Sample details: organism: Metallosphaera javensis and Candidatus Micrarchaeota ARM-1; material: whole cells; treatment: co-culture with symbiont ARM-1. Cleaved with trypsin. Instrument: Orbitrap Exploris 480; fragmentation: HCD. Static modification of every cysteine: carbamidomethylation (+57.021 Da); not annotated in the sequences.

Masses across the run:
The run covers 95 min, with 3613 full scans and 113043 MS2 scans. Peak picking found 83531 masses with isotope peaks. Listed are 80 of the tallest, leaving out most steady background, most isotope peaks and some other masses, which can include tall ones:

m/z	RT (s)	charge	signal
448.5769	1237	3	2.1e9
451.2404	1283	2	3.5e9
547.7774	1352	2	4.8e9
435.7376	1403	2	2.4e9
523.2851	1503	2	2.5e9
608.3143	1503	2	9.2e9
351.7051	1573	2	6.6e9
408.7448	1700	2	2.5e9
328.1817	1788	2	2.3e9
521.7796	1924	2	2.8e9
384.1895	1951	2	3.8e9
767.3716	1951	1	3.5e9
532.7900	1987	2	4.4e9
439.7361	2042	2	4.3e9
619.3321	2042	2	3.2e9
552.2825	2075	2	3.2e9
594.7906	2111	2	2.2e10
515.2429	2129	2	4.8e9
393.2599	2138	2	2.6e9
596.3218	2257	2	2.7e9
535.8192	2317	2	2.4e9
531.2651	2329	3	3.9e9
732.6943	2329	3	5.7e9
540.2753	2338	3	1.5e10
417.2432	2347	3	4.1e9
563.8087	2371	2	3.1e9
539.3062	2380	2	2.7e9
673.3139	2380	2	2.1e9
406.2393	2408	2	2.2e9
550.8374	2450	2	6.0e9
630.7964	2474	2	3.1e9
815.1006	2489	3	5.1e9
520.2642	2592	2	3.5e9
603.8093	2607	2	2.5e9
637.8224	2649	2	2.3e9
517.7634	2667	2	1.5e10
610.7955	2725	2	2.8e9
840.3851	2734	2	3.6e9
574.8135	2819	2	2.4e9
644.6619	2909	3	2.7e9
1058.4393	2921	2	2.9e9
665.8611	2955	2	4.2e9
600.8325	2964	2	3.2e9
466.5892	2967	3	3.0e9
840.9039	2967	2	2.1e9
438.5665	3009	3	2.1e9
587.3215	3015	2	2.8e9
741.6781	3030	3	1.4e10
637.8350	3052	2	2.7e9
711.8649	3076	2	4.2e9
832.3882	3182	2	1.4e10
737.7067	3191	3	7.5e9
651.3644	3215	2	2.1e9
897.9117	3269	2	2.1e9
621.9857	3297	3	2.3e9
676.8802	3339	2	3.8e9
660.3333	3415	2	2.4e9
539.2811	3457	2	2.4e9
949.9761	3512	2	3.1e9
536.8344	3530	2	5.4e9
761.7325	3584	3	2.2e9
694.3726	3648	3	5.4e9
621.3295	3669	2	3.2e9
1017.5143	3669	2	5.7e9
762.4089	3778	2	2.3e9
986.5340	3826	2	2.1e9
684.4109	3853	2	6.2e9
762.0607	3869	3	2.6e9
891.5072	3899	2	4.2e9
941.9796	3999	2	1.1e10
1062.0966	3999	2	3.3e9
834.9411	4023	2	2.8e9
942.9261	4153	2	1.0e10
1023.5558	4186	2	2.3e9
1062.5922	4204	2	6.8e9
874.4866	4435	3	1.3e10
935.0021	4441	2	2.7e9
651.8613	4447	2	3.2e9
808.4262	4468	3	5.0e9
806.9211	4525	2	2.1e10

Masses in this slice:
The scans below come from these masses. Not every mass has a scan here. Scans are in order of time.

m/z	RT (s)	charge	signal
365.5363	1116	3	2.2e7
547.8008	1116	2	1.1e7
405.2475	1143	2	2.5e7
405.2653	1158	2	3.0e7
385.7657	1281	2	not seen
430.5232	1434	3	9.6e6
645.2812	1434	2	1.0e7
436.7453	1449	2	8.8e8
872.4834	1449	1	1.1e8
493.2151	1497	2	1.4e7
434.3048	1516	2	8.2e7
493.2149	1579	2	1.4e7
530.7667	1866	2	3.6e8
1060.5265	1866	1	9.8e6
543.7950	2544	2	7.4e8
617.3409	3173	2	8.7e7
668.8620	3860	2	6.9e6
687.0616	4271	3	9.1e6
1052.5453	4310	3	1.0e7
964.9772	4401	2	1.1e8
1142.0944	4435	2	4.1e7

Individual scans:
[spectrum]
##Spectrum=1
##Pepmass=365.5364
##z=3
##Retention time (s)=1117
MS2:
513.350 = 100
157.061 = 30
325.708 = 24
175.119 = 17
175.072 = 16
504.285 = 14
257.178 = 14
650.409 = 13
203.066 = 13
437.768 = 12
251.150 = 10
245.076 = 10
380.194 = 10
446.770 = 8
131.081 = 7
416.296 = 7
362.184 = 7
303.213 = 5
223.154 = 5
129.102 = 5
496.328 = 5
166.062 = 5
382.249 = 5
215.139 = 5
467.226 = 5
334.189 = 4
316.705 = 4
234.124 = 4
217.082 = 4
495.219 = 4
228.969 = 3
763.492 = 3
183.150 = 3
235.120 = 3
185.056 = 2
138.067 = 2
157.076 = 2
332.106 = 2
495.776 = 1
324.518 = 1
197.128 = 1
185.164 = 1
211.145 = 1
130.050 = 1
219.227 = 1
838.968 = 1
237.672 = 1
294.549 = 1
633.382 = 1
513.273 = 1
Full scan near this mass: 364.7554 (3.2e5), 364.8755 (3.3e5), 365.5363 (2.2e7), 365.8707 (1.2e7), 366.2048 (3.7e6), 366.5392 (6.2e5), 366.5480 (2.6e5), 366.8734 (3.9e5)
Ion assignments: 175.072 a_2; 175.119 y_1; 183.150 internal PL-28; 185.056 b_2-18; 203.066 b_2; 211.145 internal PL; 217.082 internal DE-28; 223.154 internal LH-28; 235.120 internal HP; 245.076 internal DE; 251.150 internal LH; 257.178 y_4(2+); 303.213 y_2; 325.708 y_5(2+); 332.106 b_3; 362.184 internal ELH-18; 380.194 internal ELH; 382.249 y_6(2+); 416.296 y_3; 437.768 y_7-18(2+); 446.770 y_7(2+); 495.219 internal DELH; 495.776 y_8-17(2+); 496.328 y_4-17; 504.285 y_8(2+); 513.350 y_4; 633.382 y_5-17; 650.409 y_5; 763.492 y_6
Call: SDELHPLKR (secure, 99%)

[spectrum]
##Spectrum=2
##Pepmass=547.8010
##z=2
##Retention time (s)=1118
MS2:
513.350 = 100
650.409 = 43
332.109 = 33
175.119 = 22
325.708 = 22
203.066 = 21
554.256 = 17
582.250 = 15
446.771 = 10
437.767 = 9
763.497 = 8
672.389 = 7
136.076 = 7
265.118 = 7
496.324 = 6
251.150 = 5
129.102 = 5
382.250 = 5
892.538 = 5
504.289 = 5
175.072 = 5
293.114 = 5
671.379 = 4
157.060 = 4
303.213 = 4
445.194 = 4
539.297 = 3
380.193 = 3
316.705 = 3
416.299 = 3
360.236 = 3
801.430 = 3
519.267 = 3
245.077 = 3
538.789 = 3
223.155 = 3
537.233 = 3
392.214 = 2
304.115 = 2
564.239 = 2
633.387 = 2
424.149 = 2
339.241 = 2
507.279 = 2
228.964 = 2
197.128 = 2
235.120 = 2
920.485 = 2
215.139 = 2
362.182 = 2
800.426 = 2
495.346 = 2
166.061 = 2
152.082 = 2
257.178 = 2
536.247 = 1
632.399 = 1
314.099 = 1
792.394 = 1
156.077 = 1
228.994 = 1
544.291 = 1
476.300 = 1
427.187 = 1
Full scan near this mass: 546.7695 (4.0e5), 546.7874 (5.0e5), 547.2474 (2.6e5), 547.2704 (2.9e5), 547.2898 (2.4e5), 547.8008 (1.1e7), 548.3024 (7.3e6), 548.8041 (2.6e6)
Same neutral mass as scan 1, at another charge and at about the same time. Shared peaks include that scan's y_4, y_4(2+), y_5, y_5(2+), y_6, y_6(2+), y_7(2+) and y_8(2+).
Ion assignments: 175.072 a_2; 175.119 y_1; 203.066 b_2; 223.155 internal LH-28; 235.120 internal HP; 245.077 internal DE; 251.150 internal LH; 257.178 y_4(2+); 303.213 y_2; 304.115 a_3; 314.099 b_3-18; 325.708 y_5(2+); 332.109 b_3; 339.241 internal PLK; 362.182 internal ELH-18; 380.193 internal ELH; 382.250 y_6(2+); 416.299 y_3; 427.187 b_4-18; 437.767 y_7-18(2+); 445.194 b_4; 446.771 y_7(2+); 476.300 internal HPLK; 496.324 y_4-17; 504.289 y_8(2+); 513.350 y_4; 538.789 precursor-18(2+); 554.256 a_5; 564.239 b_5-18; 582.250 b_5; 633.387 y_5-17; 650.409 y_5; 763.497 y_6; 792.394 b_7; 892.538 y_7; 920.485 b_8
Call: SDELHPLKR (secure, 99%)

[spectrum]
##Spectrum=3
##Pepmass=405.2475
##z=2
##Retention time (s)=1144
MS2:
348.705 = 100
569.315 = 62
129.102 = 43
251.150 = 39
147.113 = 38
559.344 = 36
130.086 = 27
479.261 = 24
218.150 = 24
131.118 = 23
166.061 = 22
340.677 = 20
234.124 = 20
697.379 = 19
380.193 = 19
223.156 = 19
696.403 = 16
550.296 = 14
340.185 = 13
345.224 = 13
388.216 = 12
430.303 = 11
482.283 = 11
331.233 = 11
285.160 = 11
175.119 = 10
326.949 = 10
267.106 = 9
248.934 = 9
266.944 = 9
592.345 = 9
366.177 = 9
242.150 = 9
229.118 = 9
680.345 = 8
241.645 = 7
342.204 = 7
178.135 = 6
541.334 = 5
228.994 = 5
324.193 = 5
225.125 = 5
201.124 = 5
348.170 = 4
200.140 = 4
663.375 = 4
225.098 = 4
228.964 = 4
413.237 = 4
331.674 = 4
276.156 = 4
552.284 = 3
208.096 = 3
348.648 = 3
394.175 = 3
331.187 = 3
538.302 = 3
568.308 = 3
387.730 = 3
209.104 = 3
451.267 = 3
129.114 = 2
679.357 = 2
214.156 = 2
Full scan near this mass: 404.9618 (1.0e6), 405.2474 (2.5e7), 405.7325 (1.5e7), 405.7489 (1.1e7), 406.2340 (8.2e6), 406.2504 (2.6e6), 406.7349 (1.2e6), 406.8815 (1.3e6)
Ion assignments: 129.102 y_1-18; 130.086 y_1-17; 147.113 y_1; 200.140 y_2-18; 201.124 y_2-17; 218.150 y_2; 223.156 a_2; 229.118 internal EV; 251.150 b_2; 267.106 internal HE; 324.193 internal EVL-18; 331.233 y_3; 342.204 internal EVL; 348.705 y_6(2+); 366.177 internal HEV; 380.193 b_3; 413.237 internal EVLA; 430.303 y_4; 451.267 a_4; 479.261 b_4; 541.334 y_5-18; 559.344 y_5; 592.345 b_5; 696.403 y_6
Call: LHEVLAK (secure, 99%)

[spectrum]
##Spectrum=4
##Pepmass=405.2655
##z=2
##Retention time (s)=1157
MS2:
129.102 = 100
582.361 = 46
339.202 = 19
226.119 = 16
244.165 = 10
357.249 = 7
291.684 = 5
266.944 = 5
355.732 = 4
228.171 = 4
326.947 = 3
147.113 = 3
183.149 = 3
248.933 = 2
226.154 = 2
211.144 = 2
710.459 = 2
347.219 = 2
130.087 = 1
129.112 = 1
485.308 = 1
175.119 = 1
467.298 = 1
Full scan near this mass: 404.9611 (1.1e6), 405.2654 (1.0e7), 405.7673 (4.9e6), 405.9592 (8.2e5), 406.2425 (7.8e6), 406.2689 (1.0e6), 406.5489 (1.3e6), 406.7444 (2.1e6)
Ion assignments: 129.102 y_1-18; 130.087 y_1-17; 147.113 y_1; 211.144 b_2-17; 226.154 y_2-18; 228.171 b_2; 244.165 y_2; 291.684 y_5(2+); 339.202 internal PQI; 347.219 y_6-17(2+); 355.732 y_6(2+); 357.249 y_3; 467.298 y_4-18; 485.308 y_4; 582.361 y_5; 710.459 y_6
Call: VKPQIPK (secure, 98%)

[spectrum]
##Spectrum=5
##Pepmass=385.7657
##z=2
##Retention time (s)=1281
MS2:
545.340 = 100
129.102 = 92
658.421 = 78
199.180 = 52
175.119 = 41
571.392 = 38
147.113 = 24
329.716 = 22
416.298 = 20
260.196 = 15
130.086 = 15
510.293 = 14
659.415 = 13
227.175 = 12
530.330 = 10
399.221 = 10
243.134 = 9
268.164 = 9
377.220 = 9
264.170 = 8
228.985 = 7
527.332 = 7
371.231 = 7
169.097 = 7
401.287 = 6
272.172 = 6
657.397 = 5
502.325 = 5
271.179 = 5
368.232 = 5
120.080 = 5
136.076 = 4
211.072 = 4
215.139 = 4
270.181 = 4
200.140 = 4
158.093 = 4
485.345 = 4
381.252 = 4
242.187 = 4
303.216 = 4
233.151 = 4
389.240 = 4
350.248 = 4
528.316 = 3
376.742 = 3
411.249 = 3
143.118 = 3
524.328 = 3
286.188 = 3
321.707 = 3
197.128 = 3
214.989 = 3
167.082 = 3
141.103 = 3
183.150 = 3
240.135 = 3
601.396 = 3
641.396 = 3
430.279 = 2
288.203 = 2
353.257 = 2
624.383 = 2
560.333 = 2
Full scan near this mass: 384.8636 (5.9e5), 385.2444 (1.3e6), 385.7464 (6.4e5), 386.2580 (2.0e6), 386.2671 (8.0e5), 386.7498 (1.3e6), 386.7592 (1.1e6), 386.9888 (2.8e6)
Ion assignments: -
Call: not identified

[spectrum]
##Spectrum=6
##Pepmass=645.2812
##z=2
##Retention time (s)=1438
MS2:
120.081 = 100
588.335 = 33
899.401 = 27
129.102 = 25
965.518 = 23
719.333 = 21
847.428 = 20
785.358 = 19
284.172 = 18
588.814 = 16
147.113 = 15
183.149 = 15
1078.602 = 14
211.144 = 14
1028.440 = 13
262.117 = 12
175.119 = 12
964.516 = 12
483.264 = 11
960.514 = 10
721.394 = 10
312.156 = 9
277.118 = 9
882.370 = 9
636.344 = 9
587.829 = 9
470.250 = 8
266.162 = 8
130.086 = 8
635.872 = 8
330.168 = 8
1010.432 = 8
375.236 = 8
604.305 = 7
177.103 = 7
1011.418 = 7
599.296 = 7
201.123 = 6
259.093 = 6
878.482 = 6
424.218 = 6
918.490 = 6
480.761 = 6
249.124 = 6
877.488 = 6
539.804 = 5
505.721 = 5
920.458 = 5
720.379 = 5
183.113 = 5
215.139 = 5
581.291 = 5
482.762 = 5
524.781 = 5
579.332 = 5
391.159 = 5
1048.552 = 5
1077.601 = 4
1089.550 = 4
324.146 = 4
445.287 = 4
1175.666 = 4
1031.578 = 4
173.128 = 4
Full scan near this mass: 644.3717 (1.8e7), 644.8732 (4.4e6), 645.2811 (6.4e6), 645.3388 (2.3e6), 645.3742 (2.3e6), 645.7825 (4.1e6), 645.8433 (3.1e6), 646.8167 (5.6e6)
Ion assignments: 120.081 imm F; 129.102 y_1-18; 130.086 y_1-17; 147.113 y_1; 262.117 b_3; 266.162 y_2-18; 284.172 y_2; 391.159 b_4; 470.250 y_3; 505.721 y_8-18(2+); 581.291 y_4-18; 599.296 y_4; 785.358 y_6; 882.370 y_7-17; 899.401 y_7; 1010.432 y_8-18; 1011.418 y_8-17; 1028.440 y_8
Call: GGFENGEEWHK (secure, 99%)

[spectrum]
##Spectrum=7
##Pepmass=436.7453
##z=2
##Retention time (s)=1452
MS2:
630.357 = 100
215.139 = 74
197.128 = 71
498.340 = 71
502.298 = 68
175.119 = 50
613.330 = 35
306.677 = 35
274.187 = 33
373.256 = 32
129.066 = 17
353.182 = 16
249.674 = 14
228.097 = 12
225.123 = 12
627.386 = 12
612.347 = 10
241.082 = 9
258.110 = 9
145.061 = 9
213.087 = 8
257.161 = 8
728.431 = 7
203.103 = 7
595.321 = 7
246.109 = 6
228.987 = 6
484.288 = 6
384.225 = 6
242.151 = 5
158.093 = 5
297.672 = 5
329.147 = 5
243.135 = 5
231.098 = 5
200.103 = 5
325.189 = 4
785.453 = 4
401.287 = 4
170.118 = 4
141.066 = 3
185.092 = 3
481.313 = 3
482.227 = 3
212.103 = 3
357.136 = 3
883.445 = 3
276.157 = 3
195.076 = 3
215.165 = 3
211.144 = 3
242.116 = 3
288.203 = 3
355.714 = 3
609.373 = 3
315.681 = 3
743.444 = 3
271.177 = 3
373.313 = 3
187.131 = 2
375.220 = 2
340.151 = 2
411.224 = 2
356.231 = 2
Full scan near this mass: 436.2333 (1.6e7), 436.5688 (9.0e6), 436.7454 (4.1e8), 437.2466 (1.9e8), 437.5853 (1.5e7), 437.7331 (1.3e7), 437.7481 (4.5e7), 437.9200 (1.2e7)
Ion assignments: 145.061 b_2; 158.093 y_1-17; 175.119 y_1; 228.097 b_3-18; 246.109 b_3; 249.674 y_4(2+); 271.177 y_2-17; 288.203 y_2; 355.714 y_6-18(2+); 384.225 y_7-18(2+); 401.287 y_3; 481.313 y_4-17; 498.340 y_4; 609.373 y_5-18; 627.386 y_5; 728.431 y_6; 785.453 y_7
Call: SGTEPIIR (secure, 99%)

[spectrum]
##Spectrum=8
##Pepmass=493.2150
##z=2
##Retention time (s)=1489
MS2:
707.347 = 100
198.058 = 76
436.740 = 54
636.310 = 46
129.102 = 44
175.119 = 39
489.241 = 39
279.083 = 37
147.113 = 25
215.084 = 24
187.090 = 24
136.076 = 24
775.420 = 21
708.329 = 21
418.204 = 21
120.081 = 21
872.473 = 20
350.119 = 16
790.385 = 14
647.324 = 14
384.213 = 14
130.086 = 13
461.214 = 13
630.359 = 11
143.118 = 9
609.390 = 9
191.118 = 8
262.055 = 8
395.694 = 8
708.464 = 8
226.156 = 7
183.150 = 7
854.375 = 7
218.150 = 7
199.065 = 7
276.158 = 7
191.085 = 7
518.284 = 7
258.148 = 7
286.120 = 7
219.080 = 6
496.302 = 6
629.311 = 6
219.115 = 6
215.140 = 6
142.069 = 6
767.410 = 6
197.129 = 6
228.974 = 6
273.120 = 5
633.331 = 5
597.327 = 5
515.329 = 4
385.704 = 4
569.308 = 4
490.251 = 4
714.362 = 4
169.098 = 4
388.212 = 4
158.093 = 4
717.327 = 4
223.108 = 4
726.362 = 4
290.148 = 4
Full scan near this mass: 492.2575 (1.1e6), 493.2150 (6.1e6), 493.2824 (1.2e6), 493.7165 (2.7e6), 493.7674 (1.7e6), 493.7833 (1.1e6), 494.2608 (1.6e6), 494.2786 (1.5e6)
Ion assignments: 120.081 imm F; 158.093 y_1-17; 175.119 y_1; 215.084 b_2-64; 273.120 y_2-17; 279.083 b_2; 286.120 b_3-64; 290.148 y_2; 350.119 b_3; 418.204 y_4; 461.214 precursor-64(2+); 489.241 y_5; 636.310 y_6; 707.347 y_7; 790.385 y_8-64; 854.375 y_8
Call: MM[Oxidation]AFAGADR (probable, 90%); alternatively M[Oxidation]MAFAGADR (outside chance, 10%)
Same sequence; the site is what is uncertain.

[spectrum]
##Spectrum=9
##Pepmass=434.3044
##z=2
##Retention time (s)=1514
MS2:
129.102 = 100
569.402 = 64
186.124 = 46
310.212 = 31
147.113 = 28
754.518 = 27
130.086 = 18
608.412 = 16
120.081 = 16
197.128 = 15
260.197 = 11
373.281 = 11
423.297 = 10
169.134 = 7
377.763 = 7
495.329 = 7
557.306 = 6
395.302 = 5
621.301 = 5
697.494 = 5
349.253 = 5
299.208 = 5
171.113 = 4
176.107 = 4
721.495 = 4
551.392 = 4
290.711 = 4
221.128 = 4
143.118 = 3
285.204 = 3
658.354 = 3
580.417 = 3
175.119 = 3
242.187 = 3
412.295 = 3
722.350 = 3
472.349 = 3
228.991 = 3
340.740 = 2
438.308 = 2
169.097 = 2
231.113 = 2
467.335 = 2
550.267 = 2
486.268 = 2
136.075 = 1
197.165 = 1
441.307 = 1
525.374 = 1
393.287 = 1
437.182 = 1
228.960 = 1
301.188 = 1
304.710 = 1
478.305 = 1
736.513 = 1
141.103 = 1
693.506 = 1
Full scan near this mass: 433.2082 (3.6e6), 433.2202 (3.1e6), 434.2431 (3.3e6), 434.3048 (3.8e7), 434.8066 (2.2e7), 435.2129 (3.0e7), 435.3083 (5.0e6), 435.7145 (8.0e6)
Ion assignments: 129.102 y_1-18; 130.086 y_1-17; 143.118 a_2; 147.113 y_1; 169.134 internal PV-28; 171.113 b_2; 186.124 internal GK; 197.128 internal PV; 242.187 y_2-18; 260.197 y_2; 285.204 y_5(2+); 299.208 b_3; 304.710 b_6(2+); 310.212 internal PVL; 340.740 y_6-17(2+); 349.253 y_6(2+); 373.281 y_3; 377.763 y_7(2+); 423.297 internal PVLL; 438.308 internal KPVL; 467.335 a_5; 472.349 y_4; 478.305 b_5-17; 495.329 b_5; 569.402 y_5; 580.417 a_6; 608.412 b_6; 693.506 a_7; 697.494 y_6; 721.495 b_7; 754.518 y_7
Call: LGKPVLLK (secure, 99%)

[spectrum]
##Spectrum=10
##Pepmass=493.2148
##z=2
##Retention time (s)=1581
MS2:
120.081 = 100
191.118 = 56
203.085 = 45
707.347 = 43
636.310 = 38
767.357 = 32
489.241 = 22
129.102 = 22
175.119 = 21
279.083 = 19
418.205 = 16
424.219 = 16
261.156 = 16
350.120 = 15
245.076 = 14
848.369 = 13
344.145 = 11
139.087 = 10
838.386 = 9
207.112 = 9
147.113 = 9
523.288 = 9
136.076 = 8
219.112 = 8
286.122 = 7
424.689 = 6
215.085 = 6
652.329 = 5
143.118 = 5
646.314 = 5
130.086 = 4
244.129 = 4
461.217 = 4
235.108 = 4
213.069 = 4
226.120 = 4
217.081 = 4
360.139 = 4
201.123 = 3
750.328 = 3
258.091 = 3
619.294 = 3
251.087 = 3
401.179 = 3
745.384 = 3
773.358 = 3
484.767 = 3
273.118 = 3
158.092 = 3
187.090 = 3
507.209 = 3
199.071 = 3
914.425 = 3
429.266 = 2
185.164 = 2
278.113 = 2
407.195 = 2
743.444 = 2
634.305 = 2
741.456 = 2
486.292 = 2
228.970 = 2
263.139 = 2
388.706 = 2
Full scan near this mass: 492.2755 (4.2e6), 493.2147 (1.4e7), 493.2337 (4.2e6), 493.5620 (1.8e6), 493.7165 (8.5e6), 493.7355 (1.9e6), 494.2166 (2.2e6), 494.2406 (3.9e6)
The same precursor as scan 8, but 2 min later. A modification may sit on another residue here, which would move the fragments between the two sites. The peaks in common include scan 8's b_2, b_3, y_1, y_4, y_5, y_6 and y_7.
Ion assignments: 120.081 imm F; 158.092 y_1-17; 175.119 y_1; 191.118 internal AF-28; 203.085 internal MA; 215.085 b_2-64; 219.112 internal AF; 251.087 a_2; 273.118 y_2-17; 279.083 b_2; 286.122 b_3-64; 350.120 b_3; 401.179 y_4-17; 418.205 y_4; 461.217 precursor-64(2+); 489.241 y_5; 636.310 y_6; 707.347 y_7; 838.386 y_8
Call: M[Oxidation]MAFAGADR (secure, 98%)

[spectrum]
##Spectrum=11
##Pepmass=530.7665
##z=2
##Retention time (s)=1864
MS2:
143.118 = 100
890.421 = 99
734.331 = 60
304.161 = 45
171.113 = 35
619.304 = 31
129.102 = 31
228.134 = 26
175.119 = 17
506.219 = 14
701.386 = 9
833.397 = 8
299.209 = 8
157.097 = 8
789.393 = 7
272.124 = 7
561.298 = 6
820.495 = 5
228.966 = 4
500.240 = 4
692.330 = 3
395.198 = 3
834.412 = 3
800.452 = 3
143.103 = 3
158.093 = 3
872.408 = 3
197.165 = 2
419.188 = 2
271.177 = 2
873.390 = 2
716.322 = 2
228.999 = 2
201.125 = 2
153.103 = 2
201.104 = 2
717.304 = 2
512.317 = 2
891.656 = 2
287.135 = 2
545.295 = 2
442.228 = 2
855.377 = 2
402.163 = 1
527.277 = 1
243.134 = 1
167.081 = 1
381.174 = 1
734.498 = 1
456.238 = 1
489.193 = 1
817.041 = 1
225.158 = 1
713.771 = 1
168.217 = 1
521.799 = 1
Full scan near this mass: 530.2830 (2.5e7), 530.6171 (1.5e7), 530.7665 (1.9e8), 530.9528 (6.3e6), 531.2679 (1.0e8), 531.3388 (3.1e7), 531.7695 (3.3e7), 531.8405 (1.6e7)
Ion assignments: 129.102 internal VG-28; 143.118 a_2; 153.103 b_2-18; 157.097 internal VG; 158.093 y_1-17; 171.113 b_2; 175.119 y_1; 201.125 internal LS; 228.134 b_3; 272.124 internal GVD; 287.135 y_2-17; 304.161 y_2; 402.163 y_3-17; 419.188 y_3; 442.228 b_5; 489.193 y_4-17; 506.219 y_4; 619.304 y_5; 716.322 y_6-18; 717.304 y_6-17; 734.331 y_6; 833.397 y_7; 872.408 y_8-18; 873.390 y_8-17; 890.421 y_8
Call: AVGVDLSDER (secure, 99%)

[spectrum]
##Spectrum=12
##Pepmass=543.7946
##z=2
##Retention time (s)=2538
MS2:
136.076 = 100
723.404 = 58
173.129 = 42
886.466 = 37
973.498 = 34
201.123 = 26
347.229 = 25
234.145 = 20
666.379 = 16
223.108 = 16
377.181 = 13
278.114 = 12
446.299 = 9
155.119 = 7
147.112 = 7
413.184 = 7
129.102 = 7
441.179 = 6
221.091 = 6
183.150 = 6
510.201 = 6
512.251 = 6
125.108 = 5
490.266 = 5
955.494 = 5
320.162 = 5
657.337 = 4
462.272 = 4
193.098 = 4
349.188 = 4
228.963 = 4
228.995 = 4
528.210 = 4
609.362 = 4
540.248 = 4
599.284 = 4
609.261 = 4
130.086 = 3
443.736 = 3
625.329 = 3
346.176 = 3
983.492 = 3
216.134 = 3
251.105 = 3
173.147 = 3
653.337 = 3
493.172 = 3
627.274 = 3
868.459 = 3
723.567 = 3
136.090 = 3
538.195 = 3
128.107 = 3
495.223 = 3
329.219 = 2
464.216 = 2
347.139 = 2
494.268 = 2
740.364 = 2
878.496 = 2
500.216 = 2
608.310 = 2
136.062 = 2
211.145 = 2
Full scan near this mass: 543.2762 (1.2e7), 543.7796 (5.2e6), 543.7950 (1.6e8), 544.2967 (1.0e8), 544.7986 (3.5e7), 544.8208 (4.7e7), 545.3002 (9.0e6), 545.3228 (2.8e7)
Ion assignments: 129.102 y_1-18; 130.086 y_1-17; 136.076 imm Y; 147.112 y_1; 173.129 a_2; 193.098 internal YG-28; 201.123 b_2; 216.134 y_2-18; 221.091 internal YG; 223.108 internal SY-28; 234.145 y_2; 251.105 internal SY; 278.114 internal YGG; 320.162 internal GYV; 329.219 y_3-18; 346.176 b_3-18; 347.229 y_3; 377.181 internal GGYV; 441.179 internal YGGY; 443.736 y_8(2+); 446.299 y_4; 609.362 y_5; 666.379 y_6; 723.404 y_7; 740.364 b_7; 868.459 y_8-18; 886.466 y_8; 955.494 y_9-18; 973.498 y_9
Call: LSYGGYVLSK (secure, 99%)

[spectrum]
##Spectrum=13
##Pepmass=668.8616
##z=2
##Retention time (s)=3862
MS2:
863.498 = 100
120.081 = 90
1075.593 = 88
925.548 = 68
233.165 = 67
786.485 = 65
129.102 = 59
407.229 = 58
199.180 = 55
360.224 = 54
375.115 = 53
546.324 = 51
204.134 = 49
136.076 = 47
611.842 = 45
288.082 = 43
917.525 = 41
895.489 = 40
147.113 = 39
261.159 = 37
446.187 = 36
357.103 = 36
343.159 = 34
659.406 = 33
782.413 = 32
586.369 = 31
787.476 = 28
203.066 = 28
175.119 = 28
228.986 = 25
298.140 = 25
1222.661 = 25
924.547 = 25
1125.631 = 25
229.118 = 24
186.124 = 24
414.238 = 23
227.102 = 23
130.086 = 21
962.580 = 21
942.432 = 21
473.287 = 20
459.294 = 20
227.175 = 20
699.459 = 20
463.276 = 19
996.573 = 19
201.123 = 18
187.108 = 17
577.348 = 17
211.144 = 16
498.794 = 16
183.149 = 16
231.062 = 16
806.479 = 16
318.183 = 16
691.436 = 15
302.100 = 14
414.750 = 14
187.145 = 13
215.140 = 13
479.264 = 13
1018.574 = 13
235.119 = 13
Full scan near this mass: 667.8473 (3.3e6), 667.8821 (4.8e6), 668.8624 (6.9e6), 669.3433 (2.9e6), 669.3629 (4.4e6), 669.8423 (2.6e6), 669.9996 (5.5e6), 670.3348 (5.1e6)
Ion assignments: 120.081 imm F; 129.102 y_1-18; 130.086 y_1-17; 136.076 imm Y; 147.113 y_1; 201.123 a_2; 229.118 b_2; 343.159 b_3; 407.229 y_3; 782.413 y_6; 895.489 y_7
Call: LDNVILFDPYK (secure, 99%)

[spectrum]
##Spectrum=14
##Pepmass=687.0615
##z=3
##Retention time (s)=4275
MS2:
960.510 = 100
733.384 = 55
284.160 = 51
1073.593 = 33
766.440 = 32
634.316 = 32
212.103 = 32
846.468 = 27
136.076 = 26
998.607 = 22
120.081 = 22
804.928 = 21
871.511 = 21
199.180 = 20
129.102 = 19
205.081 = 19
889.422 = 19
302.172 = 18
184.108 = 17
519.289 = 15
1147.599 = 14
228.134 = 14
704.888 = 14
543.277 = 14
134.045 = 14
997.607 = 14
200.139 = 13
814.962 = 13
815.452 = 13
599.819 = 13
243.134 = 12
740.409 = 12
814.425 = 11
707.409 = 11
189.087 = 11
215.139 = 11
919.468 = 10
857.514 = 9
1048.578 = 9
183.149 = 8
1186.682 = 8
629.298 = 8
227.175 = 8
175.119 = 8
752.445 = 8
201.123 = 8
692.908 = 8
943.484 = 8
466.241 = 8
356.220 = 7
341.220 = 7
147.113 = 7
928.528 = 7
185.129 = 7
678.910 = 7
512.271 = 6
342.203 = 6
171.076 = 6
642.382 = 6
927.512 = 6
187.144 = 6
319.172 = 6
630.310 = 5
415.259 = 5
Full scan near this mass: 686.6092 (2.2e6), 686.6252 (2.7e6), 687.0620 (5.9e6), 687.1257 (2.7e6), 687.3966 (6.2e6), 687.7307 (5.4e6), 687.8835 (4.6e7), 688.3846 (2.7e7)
Ion assignments: -
Call: unassigned

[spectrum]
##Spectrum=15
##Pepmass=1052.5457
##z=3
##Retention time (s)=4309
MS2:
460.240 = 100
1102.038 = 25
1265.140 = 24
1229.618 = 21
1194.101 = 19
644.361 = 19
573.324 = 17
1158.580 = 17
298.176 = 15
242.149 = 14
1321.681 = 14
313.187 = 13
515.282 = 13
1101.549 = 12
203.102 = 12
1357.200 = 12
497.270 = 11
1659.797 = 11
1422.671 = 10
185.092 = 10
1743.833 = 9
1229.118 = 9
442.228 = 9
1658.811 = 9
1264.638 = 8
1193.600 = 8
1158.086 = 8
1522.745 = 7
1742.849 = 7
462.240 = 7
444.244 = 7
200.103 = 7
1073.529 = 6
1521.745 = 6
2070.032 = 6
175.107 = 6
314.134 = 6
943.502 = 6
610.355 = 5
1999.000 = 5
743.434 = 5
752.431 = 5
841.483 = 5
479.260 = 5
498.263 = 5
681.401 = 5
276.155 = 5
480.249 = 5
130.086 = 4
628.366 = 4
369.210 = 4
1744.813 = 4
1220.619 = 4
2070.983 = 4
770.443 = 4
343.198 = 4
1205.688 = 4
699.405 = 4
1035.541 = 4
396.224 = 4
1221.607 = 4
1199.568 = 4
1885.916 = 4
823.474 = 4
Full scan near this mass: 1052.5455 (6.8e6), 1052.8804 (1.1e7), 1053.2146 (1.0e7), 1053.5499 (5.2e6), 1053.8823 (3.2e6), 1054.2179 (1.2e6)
Ion assignments: 130.086 y_1-17; 175.107 a_2; 185.092 b_2-18; 200.103 internal QA; 203.102 b_2; 242.149 internal IQ; 276.155 y_2; 298.176 b_3-18; 313.187 internal IQA; 314.134 internal PSE; 343.198 internal TIQ; 442.228 y_4-18; 444.244 b_4; 460.240 y_4; 497.270 b_5-18; 498.263 b_5-17; 515.282 b_5; 573.324 y_5; 610.355 b_6-18; 628.366 b_6; 644.361 y_6; 681.401 b_7-18; 699.405 b_7; 743.434 y_7; 752.431 b_8-18; 770.443 b_8; 823.474 b_9-18; 841.483 b_9; 943.502 y_9; 1101.549 y_21(2+); 1158.086 y_22(2+); 1158.580 y_22(2+) iso1; 1193.600 y_23(2+); 1194.101 y_23(2+) iso1; 1220.619 y_24-17(2+); 1221.607 y_11; 1229.118 y_24(2+); 1229.618 y_24(2+) iso1; 1264.638 y_25(2+); 1422.671 y_13; 1521.745 y_14; 1522.745 y_14 iso1; 1658.811 y_15; 2070.032 y_19-18; 2070.983 y_19-17
Call: TTIQALAAALGGTQSLHVNSYDEAVALPSEK (secure, 99%)

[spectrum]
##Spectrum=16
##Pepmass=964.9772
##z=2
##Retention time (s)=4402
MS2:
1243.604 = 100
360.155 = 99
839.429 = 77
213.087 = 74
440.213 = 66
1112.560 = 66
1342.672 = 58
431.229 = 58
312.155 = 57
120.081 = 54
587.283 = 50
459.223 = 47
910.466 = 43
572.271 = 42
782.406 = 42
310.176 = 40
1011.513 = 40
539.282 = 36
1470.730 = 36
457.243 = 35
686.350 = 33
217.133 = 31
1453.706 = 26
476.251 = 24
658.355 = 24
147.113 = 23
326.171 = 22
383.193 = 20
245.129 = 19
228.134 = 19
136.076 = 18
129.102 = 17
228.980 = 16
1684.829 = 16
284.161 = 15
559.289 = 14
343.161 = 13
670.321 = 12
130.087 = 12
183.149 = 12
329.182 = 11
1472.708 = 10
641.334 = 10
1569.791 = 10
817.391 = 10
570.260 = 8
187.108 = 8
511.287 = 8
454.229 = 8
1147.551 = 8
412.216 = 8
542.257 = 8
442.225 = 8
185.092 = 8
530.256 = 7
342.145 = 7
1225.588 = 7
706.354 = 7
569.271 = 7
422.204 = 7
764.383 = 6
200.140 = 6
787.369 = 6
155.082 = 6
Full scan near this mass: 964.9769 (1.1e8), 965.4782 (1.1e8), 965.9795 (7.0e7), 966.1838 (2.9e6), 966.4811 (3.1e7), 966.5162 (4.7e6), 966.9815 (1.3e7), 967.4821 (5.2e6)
Ion assignments: 120.081 imm F; 129.102 y_1-18; 130.087 y_1-17; 136.076 imm Y; 147.113 y_1; 155.082 internal GP; 185.092 internal PD-28; 200.140 internal VQ-28; 213.087 internal PD; 217.133 a_2; 228.134 internal VQ; 245.129 b_2; 310.176 y_2; 312.155 internal PDV; 326.171 internal PID; 342.145 b_3-18; 343.161 internal DVQ; 360.155 b_3; 383.193 internal GPID; 431.229 a_4; 440.213 y_3-17; 457.243 y_3; 459.223 b_4; 539.282 internal PDVQV; 559.289 a_5; 569.271 b_5-18; 570.260 b_5-17; 572.271 y_4; 587.283 b_5; 658.355 a_6; 670.321 internal PDVQVM; 686.350 b_6; 782.406 y_6; 817.391 b_7; 839.429 y_7; 910.466 y_8; 1011.513 y_9; 1112.560 y_10; 1147.551 b_11; 1225.588 y_11-18; 1243.604 y_11; 1342.672 y_12; 1453.706 y_13-17; 1470.730 y_13; 1472.708 b_14; 1569.791 y_14; 1684.829 y_15
Call: FPDVQVMTTAGPIDFYK (secure, 99%)

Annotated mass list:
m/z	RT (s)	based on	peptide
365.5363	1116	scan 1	SDELHPLKR
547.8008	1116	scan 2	SDELHPLKR
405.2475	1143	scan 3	LHEVLAK
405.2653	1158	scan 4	VKPQIPK
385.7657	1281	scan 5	unknown
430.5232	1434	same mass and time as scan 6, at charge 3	GGFENGEEWHK
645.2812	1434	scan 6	GGFENGEEWHK
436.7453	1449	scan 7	SGTEPIIR
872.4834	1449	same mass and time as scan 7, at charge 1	SGTEPIIR
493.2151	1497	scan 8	MM[Oxidation]AFAGADR (site uncertain)
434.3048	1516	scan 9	LGKPVLLK
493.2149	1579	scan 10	M[Oxidation]MAFAGADR
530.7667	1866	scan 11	AVGVDLSDER
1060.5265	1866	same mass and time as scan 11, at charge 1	AVGVDLSDER
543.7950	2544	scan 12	LSYGGYVLSK
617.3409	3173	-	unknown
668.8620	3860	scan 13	LDNVILFDPYK
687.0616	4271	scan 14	unknown
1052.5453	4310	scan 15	TTIQALAAALGGTQSLHVNSYDEAVALPSEK
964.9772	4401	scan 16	FPDVQVMTTAGPIDFYK
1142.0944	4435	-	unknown